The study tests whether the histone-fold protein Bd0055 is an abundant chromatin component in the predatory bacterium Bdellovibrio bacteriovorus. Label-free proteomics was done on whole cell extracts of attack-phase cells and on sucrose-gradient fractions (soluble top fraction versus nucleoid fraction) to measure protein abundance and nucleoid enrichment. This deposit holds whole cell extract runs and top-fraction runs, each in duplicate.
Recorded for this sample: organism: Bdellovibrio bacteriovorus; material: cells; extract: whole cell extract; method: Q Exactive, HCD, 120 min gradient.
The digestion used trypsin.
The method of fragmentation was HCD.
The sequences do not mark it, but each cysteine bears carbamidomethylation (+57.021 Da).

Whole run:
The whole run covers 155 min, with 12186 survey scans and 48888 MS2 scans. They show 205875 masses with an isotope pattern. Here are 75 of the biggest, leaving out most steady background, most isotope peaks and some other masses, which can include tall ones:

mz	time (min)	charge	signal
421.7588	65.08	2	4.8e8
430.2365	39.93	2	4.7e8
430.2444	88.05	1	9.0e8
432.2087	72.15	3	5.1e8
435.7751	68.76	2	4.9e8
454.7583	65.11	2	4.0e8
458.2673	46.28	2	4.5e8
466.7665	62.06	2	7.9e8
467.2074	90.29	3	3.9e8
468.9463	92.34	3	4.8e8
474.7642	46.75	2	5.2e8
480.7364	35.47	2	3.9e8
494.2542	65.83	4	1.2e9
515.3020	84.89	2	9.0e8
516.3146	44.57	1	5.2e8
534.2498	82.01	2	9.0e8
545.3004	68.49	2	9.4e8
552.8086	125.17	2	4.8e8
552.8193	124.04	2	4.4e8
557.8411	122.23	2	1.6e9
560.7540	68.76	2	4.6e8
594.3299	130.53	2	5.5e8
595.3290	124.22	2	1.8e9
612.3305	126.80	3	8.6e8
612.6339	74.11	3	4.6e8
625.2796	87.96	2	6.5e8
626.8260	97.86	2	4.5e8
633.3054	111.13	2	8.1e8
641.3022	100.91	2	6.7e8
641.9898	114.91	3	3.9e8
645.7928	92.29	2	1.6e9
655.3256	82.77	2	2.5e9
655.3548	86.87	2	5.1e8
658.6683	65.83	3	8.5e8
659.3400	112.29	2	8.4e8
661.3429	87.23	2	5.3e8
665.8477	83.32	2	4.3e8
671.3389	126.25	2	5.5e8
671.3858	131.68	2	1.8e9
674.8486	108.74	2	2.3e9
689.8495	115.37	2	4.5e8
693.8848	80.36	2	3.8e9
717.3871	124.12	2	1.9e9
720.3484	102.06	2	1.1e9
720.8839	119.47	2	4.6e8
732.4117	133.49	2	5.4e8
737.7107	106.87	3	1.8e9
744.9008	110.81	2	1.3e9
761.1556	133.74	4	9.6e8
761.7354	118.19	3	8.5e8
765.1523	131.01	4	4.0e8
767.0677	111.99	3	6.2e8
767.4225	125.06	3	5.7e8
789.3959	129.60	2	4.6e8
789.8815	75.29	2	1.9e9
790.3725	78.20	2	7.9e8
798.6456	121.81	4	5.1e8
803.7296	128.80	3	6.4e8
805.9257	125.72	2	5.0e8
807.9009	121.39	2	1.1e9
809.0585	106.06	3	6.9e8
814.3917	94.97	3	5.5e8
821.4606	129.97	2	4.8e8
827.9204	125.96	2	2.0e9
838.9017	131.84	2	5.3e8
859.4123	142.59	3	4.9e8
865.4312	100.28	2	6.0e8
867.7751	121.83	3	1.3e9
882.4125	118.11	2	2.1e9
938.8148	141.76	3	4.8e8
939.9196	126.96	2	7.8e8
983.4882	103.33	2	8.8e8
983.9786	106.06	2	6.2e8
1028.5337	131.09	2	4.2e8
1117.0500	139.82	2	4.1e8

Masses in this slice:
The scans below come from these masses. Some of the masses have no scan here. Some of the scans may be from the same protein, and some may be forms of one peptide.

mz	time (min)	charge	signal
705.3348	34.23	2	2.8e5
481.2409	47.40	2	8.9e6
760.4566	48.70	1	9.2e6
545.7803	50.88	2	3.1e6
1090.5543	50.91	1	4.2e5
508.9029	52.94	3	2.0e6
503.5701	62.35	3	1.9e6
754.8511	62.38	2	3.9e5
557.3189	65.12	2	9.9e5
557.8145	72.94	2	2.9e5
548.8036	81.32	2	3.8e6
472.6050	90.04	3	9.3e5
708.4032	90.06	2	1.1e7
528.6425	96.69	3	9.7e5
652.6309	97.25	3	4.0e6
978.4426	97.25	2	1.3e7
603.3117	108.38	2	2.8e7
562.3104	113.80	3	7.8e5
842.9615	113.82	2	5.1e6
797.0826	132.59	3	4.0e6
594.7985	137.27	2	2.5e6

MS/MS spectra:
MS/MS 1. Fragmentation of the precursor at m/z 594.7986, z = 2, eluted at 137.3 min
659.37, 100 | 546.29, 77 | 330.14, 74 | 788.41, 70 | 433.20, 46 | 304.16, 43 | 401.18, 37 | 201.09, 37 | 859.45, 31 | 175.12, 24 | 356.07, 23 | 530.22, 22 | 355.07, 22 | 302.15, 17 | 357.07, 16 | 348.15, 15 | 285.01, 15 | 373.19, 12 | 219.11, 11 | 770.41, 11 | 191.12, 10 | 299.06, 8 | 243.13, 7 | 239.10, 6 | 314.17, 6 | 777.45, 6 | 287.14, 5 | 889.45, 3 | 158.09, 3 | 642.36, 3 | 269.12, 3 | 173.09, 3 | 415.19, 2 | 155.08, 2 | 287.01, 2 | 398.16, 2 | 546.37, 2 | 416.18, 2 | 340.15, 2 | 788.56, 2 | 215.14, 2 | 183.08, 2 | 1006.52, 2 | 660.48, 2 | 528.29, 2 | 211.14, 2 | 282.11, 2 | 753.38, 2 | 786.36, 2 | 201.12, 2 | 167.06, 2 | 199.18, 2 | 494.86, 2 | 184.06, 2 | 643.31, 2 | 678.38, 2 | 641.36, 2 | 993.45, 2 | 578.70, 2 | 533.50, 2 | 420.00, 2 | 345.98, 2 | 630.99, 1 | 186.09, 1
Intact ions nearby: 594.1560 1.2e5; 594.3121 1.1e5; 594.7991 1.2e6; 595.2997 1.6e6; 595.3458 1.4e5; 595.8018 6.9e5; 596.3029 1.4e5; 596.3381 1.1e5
Best candidate: [-17.0265]-QAFAELLEER - 0.99
Protein: DUF4288 domain-containing protein (Bd1363, Q6MN97)
Ion assignments: 155.08: a2, 158.09: y1-17, 173.09: AE-28 internal, 175.12: y1, 183.08: b2, 191.12: AF-28 internal, 201.09: AE internal, 215.14: EL-28 internal, 219.11: AF internal, 243.13: EL internal, 287.14: y2-17, 302.15: a3, 304.16: y2, 314.17: AEL internal, 330.14: b3, 348.15: FAE internal, 373.19: a4, 401.18: b4, 415.19: y3-18, 416.18: y3-17, 433.20: y3, 530.22: b5, 546.29: y4, 641.36: y5-18, 643.31: b6, 659.37: y5, 770.41: y6-18, 788.41: y6, 859.45: y7, 1006.52: y8

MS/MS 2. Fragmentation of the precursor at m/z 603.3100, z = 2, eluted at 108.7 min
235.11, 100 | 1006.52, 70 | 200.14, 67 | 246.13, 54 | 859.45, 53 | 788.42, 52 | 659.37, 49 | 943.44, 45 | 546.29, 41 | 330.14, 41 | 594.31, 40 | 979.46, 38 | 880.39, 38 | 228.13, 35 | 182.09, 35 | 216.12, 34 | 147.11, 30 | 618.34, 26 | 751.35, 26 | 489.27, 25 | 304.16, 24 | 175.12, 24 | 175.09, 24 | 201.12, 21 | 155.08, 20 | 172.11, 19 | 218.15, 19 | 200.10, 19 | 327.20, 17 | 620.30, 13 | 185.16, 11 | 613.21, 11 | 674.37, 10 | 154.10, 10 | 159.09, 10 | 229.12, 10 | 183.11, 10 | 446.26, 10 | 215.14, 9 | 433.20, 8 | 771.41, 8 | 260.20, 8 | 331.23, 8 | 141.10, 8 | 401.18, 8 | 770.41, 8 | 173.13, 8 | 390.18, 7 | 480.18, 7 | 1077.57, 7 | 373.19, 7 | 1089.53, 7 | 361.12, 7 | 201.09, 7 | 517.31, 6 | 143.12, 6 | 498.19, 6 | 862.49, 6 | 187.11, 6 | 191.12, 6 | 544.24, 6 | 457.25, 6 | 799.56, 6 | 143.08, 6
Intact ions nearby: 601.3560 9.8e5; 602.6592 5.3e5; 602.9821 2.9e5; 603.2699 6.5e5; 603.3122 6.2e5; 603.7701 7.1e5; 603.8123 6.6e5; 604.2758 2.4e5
Relative to scan 1, this peptide measures about 17.02 Da heavier. Shared peaks include that scan's y1, y2, y3, y4, y5, y6, y7 and y8. Moved by the same mass: scan 1's b2 to 200.10.
Best candidate: QAFAELLEER - 0.99
Protein: DUF4288 domain-containing protein (Bd1363, Q6MN97)
Ion assignments: 172.11: a2, 175.12: y1, 182.09: b2-18, 200.10: b2, 304.16: y2, 330.14: b3-17, 401.18: b4-17, 433.20: y3, 546.29: y4, 594.31: precursor-18^2, 659.37: y5, 770.41: y6-18, 788.42: y6, 859.45: y7, 1006.52: y8, 1077.57: y9

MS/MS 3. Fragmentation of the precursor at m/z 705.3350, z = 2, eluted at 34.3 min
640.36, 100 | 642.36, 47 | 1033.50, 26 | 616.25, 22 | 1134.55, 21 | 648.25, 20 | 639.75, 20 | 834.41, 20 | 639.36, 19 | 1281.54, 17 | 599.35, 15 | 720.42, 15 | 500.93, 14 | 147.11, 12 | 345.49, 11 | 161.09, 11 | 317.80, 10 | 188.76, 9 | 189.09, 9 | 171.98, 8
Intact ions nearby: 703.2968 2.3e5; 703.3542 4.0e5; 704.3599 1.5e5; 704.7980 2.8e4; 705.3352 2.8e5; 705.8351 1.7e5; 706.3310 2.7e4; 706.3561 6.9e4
Best candidate: unassigned

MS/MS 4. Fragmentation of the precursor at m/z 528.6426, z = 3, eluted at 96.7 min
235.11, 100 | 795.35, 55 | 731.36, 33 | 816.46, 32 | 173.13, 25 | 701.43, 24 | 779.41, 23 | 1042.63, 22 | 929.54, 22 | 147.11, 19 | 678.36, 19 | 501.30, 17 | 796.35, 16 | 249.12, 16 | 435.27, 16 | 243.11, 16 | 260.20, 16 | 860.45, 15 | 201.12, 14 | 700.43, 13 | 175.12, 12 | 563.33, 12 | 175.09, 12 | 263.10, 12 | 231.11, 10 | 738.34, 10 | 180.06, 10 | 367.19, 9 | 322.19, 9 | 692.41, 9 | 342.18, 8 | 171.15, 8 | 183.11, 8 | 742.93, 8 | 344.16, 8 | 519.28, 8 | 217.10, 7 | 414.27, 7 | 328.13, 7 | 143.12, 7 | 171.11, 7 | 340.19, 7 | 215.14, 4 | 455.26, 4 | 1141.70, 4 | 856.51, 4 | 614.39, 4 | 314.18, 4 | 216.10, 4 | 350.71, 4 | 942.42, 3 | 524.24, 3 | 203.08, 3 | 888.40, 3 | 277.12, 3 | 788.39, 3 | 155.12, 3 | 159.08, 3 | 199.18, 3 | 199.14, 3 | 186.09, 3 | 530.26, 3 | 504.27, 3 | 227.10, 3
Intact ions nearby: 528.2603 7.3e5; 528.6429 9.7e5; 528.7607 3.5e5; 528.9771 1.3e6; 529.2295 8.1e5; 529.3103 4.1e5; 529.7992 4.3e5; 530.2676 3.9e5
Best candidate: VTGGQVLLN[+0.9840]GRDILK - 0.99
Protein: Putative oligopeptide transport system ATP-binding protein (appD, Q6ML33)
Ion assignments: 147.11: y1, 173.13: a2, 183.11: b2-18, 201.12: b2, 216.10: TGG internal, 243.11: GGQ internal, 260.20: y2, 342.18: GGQV internal, 344.16: TGGQ internal, 692.41: y13^2, 701.43: y6, 742.93: y14^2, 816.46: y7, 929.54: y8, 1042.63: y9, 1141.70: y10

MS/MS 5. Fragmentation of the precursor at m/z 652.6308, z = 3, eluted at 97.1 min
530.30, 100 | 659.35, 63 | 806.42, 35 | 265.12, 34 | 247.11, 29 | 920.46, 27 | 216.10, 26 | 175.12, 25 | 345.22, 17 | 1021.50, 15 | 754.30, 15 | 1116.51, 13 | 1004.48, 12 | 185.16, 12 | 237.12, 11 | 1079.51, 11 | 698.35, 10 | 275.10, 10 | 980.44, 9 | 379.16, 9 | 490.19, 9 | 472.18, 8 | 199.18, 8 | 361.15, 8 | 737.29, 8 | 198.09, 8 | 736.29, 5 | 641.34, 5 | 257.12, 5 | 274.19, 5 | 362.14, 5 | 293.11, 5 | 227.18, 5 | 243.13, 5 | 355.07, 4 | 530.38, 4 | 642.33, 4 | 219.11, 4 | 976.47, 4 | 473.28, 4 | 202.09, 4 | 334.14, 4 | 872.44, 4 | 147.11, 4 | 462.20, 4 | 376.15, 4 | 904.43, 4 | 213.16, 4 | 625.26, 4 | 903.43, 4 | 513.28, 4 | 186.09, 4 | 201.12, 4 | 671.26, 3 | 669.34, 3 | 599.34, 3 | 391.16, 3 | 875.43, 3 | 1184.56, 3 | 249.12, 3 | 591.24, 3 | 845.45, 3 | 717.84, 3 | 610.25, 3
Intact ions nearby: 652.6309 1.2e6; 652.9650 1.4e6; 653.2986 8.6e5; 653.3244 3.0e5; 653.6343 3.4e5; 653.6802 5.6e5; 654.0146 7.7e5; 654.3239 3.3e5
Best candidate: EYSQYTYTNFEGQAVR - 0.99
Protein: DUF4288 domain-containing protein (Bd1363, Q6MN97)
Ion assignments: 175.12: y1, 186.09: GQ internal, 198.09: SQ-18 internal, 216.10: SQ internal, 257.12: GQA internal, 265.12: a2, 274.19: y2, 275.10: b2-18, 293.11: b2, 334.14: FEG internal, 345.22: y3, 361.15: YSQ-18 internal, 362.14: b3-18, 379.16: YSQ internal, 391.16: NFE internal, 462.20: FEGQ internal, 473.28: y4, 490.19: b4-18, 513.28: y5-17, 530.30: y5, 641.34: y6-18, 642.33: y6-17, 659.35: y6, 671.26: b5, 754.30: b6-18, 806.42: y7, 903.43: y8-17, 904.43: y8-17 isotope, 920.46: y8, 1004.48: y9-17, 1021.50: y9, 1184.56: y10

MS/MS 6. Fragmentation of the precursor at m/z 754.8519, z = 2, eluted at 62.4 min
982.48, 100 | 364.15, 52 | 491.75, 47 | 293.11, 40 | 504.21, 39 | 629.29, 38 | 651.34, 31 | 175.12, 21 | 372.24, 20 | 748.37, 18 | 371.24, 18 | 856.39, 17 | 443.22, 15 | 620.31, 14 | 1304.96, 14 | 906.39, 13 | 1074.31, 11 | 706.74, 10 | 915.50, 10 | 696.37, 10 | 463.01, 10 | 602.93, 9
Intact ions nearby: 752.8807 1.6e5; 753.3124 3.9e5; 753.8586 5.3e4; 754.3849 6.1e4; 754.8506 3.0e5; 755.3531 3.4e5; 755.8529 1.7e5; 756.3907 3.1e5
Best candidate: YEAYPHQLSGGMR - 0.99
Protein: Putative oligopeptide transport system ATP-binding protein (appD, Q6ML33)
Ion assignments: 175.12: y1, 293.11: b2, 364.15: b3, 443.22: y8^2, 491.75: y9^2, 620.31: y6, 748.37: y7, 982.48: y9

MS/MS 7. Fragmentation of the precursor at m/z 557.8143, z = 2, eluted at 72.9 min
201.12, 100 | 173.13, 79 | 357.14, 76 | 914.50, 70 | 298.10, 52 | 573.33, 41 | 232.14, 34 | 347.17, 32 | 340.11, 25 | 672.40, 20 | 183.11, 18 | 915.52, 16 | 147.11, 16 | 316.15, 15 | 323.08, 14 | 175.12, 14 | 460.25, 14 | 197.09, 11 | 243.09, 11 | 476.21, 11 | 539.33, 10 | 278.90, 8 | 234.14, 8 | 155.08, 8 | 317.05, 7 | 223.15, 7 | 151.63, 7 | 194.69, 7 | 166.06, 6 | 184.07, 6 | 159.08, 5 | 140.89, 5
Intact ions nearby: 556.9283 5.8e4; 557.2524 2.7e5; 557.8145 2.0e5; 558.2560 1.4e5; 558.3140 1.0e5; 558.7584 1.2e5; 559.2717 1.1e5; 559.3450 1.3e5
Against scan 4, the neutral mass is about 469.29 Da lighter. The peaks in common include that scan's b2. Moved by the same mass: that scan's y6 to 232.14 (y2 here), y7 to 347.17 (y3 here), y8 to 460.25 (y4 here), y9 to 573.33 (y5 here), y10 to 672.40 (y6 here).
Best candidate: VTGGQVLLN[+0.9840]GR - 0.99
Protein: Putative oligopeptide transport system ATP-binding protein (appD, Q6ML33)
Ion assignments: 159.08: TG internal, 173.13: a2, 175.12: y1, 183.11: b2-18, 201.12: b2, 232.14: y2, 347.17: y3, 460.25: y4, 573.33: y5, 672.40: y6, 914.50: y9

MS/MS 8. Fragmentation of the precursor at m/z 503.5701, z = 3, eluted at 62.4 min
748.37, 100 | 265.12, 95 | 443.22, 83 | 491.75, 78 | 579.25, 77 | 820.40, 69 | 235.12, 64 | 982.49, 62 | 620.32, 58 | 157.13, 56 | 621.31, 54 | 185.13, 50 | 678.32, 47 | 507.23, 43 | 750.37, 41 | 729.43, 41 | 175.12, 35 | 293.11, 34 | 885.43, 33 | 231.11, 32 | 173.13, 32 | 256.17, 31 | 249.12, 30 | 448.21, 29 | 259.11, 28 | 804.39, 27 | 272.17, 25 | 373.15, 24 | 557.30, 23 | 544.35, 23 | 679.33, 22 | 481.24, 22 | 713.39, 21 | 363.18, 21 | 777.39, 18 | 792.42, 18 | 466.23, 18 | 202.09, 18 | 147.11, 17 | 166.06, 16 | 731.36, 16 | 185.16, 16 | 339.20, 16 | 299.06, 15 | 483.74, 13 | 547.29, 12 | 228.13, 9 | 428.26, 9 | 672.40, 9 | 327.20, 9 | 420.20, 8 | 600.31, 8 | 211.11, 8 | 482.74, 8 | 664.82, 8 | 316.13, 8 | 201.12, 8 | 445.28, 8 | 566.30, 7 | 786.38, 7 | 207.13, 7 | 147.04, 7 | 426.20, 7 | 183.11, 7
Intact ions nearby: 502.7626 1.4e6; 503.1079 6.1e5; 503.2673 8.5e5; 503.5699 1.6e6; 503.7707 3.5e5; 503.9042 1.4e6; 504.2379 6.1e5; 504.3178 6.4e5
The same neutral mass as scan 6, in a different charge state and at about the same time. Shared peaks include scan 6's b2, y1, y6, y7, y8^2, y9 and y9^2.
Best candidate: YEAYPHQLSGGMR - 0.99
Protein: Putative oligopeptide transport system ATP-binding protein (appD, Q6ML33)
Ion assignments: 175.12: y1, 265.12: a2, 293.11: b2, 363.18: y3, 420.20: y4, 443.22: y8^2, 482.74: y9-18^2, 491.75: y9^2, 507.23: y5, 620.32: y6, 748.37: y7, 885.43: y8, 982.49: y9
Likely interfering peptide: ALAAVGSMER, 2+, precursor 502.76. Ions: 185.13: b2, 256.17: b3, 327.20: b4, 579.25: y5, 678.32: y6, 820.40: y8

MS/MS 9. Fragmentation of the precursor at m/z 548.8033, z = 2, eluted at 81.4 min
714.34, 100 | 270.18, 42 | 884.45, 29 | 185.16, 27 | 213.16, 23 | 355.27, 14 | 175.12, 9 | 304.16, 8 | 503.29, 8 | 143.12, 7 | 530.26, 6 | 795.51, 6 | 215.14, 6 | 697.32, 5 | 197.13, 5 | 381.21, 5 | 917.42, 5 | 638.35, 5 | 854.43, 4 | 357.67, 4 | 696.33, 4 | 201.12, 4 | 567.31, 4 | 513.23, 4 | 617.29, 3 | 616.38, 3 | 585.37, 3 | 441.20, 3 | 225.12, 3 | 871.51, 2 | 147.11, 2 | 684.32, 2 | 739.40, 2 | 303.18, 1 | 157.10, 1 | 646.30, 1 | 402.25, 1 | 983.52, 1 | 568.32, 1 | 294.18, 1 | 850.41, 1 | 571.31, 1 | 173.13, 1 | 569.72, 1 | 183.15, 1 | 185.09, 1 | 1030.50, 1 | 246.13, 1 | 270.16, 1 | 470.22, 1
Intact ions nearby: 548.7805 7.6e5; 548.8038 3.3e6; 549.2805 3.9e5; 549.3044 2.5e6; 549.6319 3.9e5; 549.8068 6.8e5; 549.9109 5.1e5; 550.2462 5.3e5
Best candidate: LVGIPSPEER - 0.99
Protein: Putative oligopeptide transport system ATP-binding protein (appD, Q6ML33)
Ion assignments: 157.10: VG internal, 175.12: y1, 185.09: PS internal, 185.16: a2, 213.16: b2, 270.18: b3, 304.16: y2, 357.67: y6^2, 513.23: y4-17, 530.26: y4, 617.29: y5, 696.33: y6-18, 714.34: y6, 884.45: y8, 983.52: y9
Likely interfering peptide: KAEEISSGDLITVAGR, 3+, precursor 549.30. Ions: 303.18: y3, 402.25: y4, 503.29: y5, 571.31: b5, 616.38: y6, 917.42: b9, 1030.50: b10

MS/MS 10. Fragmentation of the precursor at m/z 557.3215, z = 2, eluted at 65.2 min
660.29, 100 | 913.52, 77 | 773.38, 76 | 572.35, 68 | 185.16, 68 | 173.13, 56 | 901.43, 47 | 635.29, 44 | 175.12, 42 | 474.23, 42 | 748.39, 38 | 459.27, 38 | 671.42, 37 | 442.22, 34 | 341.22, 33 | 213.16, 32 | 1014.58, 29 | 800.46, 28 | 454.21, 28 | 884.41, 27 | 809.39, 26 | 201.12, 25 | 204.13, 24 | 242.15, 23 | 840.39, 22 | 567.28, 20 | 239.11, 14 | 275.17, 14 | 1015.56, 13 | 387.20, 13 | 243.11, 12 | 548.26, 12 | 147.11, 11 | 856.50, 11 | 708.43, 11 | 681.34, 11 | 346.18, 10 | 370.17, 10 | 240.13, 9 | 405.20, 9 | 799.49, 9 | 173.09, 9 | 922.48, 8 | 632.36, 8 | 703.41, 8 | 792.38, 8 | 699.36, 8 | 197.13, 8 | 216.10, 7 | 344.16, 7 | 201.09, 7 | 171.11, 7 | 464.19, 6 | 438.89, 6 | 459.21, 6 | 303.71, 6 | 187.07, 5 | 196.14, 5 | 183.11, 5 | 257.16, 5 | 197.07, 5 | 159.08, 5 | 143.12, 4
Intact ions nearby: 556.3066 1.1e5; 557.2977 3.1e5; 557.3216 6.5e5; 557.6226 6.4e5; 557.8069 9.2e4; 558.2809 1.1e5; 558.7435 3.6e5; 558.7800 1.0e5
Compared with scan 7, the neutral mass is about 0.99 Da lighter. Shared peaks include scan 7's b2 and y1. Moved by the same mass: that scan's y3 to 346.18, y4 to 459.27, y5 to 572.35, y6 to 671.42, y9 to 913.52.
Best candidate: VTGGQVLLNGR - 0.99
Protein: Putative oligopeptide transport system ATP-binding protein (appD, Q6ML33)
Ion assignments: 173.13: a2, 175.12: y1, 183.11: b2-18, 201.12: b2, 216.10: TGG internal, 240.13: b3-18, 243.11: GGQ internal, 341.22: QVL internal, 344.16: TGGQ internal, 346.18: y3, 459.27: y4, 572.35: y5, 671.42: y6, 799.49: y7, 856.50: y8, 913.52: y9, 1014.58: y10
Likely interfering peptide: THSQINQILSSGEAGK, 3+, precursor 557.29. Ions: 147.11: y1, 204.13: y2, 239.11: b2, 275.17: y3, 454.21: b4, 681.34: b6, 748.39: y8, 809.39: b7, 922.48: b8

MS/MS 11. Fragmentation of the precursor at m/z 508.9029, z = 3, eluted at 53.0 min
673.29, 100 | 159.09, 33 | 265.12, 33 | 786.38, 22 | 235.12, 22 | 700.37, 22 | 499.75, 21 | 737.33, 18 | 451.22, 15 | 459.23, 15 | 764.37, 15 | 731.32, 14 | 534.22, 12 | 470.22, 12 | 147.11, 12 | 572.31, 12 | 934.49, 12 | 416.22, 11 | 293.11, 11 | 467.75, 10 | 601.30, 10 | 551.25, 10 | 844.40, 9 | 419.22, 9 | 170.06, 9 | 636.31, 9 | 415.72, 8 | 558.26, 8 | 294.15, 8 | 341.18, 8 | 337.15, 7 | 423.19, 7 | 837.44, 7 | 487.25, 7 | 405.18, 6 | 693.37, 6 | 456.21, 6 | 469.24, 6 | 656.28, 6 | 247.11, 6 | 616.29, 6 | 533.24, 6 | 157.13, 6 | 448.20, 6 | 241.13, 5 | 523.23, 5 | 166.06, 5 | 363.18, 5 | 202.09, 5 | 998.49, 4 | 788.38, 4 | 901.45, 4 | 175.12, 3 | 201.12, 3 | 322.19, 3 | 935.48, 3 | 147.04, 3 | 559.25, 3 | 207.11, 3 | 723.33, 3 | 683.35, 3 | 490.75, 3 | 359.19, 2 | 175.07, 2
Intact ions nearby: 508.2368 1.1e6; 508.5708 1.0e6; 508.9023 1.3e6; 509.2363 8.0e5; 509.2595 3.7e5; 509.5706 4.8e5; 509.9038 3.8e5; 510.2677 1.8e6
Against scan 6, this peptide measures about 16.00 Da heavier. The peaks in common include that scan's b2 and y1. Shifted by that mass, divided by the ion's charge: scan 6's y6 to 636.31, y7 to 764.37, y8^2 to 451.22, y9 to 998.49, y9^2 to 499.75.
Best candidate: YEAYPHQLSGGM[+15.9949]R - 0.99
Protein: Putative oligopeptide transport system ATP-binding protein (appD, Q6ML33)
Ion assignments: 175.12: y1, 265.12: a2, 293.11: b2, 419.22: y8-64^2, 451.22: y8^2, 459.23: y5-64, 467.75: y9-64^2, 490.75: y9-18^2, 499.75: y9^2, 523.23: y5, 572.31: y6-64, 636.31: y6, 700.37: y7-64, 764.37: y7, 901.45: y8, 934.49: y9-64, 998.49: y9

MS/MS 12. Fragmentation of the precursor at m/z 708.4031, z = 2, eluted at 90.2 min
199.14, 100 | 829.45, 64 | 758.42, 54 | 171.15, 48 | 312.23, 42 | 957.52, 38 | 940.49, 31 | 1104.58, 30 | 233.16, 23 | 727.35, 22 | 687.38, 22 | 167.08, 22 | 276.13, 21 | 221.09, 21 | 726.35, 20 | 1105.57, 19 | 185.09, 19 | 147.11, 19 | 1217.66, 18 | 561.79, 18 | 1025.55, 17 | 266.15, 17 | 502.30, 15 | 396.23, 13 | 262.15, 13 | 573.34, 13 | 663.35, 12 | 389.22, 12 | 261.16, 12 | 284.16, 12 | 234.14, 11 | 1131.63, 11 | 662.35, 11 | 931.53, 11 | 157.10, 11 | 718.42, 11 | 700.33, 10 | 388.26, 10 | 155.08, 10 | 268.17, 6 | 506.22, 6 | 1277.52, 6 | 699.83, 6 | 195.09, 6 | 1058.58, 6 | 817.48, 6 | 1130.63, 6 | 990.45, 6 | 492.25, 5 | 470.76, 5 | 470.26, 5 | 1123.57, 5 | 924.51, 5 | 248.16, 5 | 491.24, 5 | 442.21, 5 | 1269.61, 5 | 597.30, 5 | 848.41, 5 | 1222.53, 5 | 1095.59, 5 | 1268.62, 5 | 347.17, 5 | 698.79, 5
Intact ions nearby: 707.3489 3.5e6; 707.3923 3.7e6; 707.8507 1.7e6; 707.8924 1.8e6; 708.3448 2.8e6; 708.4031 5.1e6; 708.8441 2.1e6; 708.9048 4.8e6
Best candidate: VVLFQAANANAAVK - 0.99
Protein: DUF4288 domain-containing protein (Bd1363, Q6MN97)
Ion assignments: 147.11: y1, 171.15: a2, 199.14: b2, 233.16: LF-28 internal, 261.16: LF internal, 276.13: FQ internal, 312.23: b3, 347.17: FQA internal, 388.26: y4, 389.22: LFQ internal, 502.30: y5, 573.34: y6, 687.38: y7, 758.42: y8, 829.45: y9, 940.49: y10-17, 957.52: y10, 1104.58: y11, 1217.66: y12

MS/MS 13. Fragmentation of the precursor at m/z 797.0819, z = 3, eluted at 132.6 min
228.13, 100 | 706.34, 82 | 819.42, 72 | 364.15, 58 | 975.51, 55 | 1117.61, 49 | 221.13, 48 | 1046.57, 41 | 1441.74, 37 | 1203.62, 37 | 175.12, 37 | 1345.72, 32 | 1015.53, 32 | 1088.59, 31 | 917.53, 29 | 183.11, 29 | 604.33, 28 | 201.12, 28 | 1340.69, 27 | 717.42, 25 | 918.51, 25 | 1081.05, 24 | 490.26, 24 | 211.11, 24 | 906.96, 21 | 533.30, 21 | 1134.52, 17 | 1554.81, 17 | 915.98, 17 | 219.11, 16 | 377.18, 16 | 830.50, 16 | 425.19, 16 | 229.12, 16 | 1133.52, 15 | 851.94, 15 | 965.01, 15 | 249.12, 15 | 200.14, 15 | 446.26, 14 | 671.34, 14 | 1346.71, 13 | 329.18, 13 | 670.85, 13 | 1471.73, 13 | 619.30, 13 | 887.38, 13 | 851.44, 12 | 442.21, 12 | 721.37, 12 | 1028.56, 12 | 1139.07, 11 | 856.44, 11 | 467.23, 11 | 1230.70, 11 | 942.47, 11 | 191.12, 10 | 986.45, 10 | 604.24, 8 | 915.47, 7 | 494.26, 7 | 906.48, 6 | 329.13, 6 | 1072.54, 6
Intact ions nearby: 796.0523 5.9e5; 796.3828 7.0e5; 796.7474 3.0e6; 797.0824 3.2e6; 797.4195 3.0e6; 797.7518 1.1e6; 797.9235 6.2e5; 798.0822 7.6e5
Best candidate: LNMTVQFITHDLGVISEISDR isolated at M+1 - 0.99
Protein: Putative oligopeptide transport system ATP-binding protein (appD, Q6ML33)
Ion assignments: 175.12: y1, 183.11: TV-18 internal, 200.14: a2, 201.12: TV internal, 211.11: b2-17, 228.13: b2, 229.12: DL internal, 329.18: TVQ internal, 377.18: y3, 442.21: b4-18, 467.23: ITHD internal, 490.26: y4, 619.30: y5, 670.85: y12^2, 706.34: y6, 721.37: y13^2, 819.42: y7, 851.44: y15^2, 851.94: y15^2 isotope, 906.96: y16-17^2, 915.47: y16^2, 915.98: y16^2 isotope, 965.01: y17^2, 975.51: y9, 1015.53: y18^2, 1072.54: y19-17^2, 1081.05: y19^2, 1088.59: y10, 1203.62: y11, 1441.74: y13, 1554.81: y14

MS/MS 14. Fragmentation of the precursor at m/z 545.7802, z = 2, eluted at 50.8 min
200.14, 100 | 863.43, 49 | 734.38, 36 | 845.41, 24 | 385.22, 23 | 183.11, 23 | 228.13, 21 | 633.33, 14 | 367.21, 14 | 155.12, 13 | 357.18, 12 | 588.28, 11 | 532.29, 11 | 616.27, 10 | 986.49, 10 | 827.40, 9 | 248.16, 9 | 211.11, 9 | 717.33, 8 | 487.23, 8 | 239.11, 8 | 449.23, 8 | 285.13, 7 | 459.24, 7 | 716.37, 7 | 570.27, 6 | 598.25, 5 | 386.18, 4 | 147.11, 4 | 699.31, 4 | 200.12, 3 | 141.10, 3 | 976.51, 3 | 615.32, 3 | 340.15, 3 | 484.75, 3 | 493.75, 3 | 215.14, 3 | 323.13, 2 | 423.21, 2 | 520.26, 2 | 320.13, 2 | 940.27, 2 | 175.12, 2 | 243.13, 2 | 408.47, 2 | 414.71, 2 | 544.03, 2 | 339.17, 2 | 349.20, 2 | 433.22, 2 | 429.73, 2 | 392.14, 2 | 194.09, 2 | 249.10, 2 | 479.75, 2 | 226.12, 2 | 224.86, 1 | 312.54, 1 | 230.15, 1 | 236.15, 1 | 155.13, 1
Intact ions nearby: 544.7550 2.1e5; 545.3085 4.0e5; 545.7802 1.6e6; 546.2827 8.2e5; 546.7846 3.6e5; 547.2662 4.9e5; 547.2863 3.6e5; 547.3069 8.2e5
Best candidate: NLETTFHTK - 0.99
Protein: Putative oligopeptide transport system ATP-binding protein (appD, Q6ML33)
Ion assignments: 147.11: y1, 200.14: a2, 211.11: b2-17, 215.14: LE-28 internal, 228.13: b2, 230.15: y2-18, 239.11: HT internal, 243.13: LE internal, 248.16: y2, 285.13: FH internal, 339.17: b3-18, 340.15: b3-17, 357.18: b3, 367.21: y3-18, 385.22: y3, 386.18: TFH internal, 423.21: y7-18^2, 479.75: y8-18^2, 487.23: TTFH internal, 532.29: y4, 615.32: y5-18, 633.33: y5, 716.37: y6-18, 734.38: y6, 845.41: y7-18, 863.43: y7, 976.51: y8

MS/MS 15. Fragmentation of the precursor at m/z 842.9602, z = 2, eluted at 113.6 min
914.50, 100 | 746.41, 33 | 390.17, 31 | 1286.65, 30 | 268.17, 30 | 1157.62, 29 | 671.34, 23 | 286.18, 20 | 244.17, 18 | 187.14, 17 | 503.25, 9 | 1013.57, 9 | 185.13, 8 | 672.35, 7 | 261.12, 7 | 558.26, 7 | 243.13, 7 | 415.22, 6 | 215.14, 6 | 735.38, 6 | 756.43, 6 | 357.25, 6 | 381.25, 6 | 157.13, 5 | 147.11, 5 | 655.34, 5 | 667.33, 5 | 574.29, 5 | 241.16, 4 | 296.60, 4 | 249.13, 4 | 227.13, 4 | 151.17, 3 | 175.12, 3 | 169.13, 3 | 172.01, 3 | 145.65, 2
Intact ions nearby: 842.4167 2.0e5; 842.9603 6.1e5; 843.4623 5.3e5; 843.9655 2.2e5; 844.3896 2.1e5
Best candidate: LATIEGSVPAPYELPK - 0.99
Protein: Putative oligopeptide transport system ATP-binding protein (appD, Q6ML33)
Ion assignments: 147.11: y1, 157.13: a2, 185.13: b2, 187.14: TI-28 internal, 215.14: TI internal, 243.13: IE internal, 244.17: y2, 261.12: PY internal, 268.17: b3-18, 286.18: b3, 357.25: y3, 381.25: b4-18, 390.17: PYE internal, 415.22: ATIE internal, 558.26: PAPYE internal, 671.34: PAPYEL internal, 672.35: b7, 746.41: y6, 914.50: y8, 1013.57: y9, 1157.62: y11, 1286.65: y12

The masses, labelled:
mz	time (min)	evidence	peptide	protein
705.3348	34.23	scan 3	unknown	-
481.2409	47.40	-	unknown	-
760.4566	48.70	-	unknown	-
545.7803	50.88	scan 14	NLETTFHTK	appD
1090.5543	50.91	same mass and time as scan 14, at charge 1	NLETTFHTK	appD
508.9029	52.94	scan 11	YEAYPHQLSGGM[+15.9949]R	appD
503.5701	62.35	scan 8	YEAYPHQLSGGMR	appD
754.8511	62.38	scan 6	YEAYPHQLSGGMR	appD
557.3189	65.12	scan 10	VTGGQVLLNGR	appD
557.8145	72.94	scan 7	VTGGQVLLN[+0.9840]GR	appD
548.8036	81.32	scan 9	LVGIPSPEER	appD
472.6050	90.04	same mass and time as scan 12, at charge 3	VVLFQAANANAAVK	DUF4288 domain-containing protein (Q6MN97)
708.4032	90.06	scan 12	VVLFQAANANAAVK	DUF4288 domain-containing protein (Q6MN97)
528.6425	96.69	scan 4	VTGGQVLLN[+0.9840]GRDILK	appD
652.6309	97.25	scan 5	EYSQYTYTNFEGQAVR	DUF4288 domain-containing protein (Q6MN97)
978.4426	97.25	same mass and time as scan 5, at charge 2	EYSQYTYTNFEGQAVR	DUF4288 domain-containing protein (Q6MN97)
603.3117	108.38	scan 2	QAFAELLEER	DUF4288 domain-containing protein (Q6MN97)
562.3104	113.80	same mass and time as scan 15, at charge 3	LATIEGSVPAPYELPK	appD
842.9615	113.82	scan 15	LATIEGSVPAPYELPK	appD
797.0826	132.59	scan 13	LNMTVQFITHDLGVISEISDR isolated at M+1	appD
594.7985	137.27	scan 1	[-17.0265]-QAFAELLEER	DUF4288 domain-containing protein (Q6MN97)

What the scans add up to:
- Scans 1, 2, 5 and 12: 3 peptides of DUF4288 domain-containing protein (Bd1363, Q6MN97). These scans cover residues 27-50 and 58-73 of its 140 residues.
- Scans 4, 6, 7, 8, 9, 10, 11, 13, 14 and 15: 7 peptides of Putative oligopeptide transport system ATP-binding protein (appD, Q6ML33). These scans cover residues 11-19, 66-80, 140-162, 206-226 and 270-285 of its 322 residues.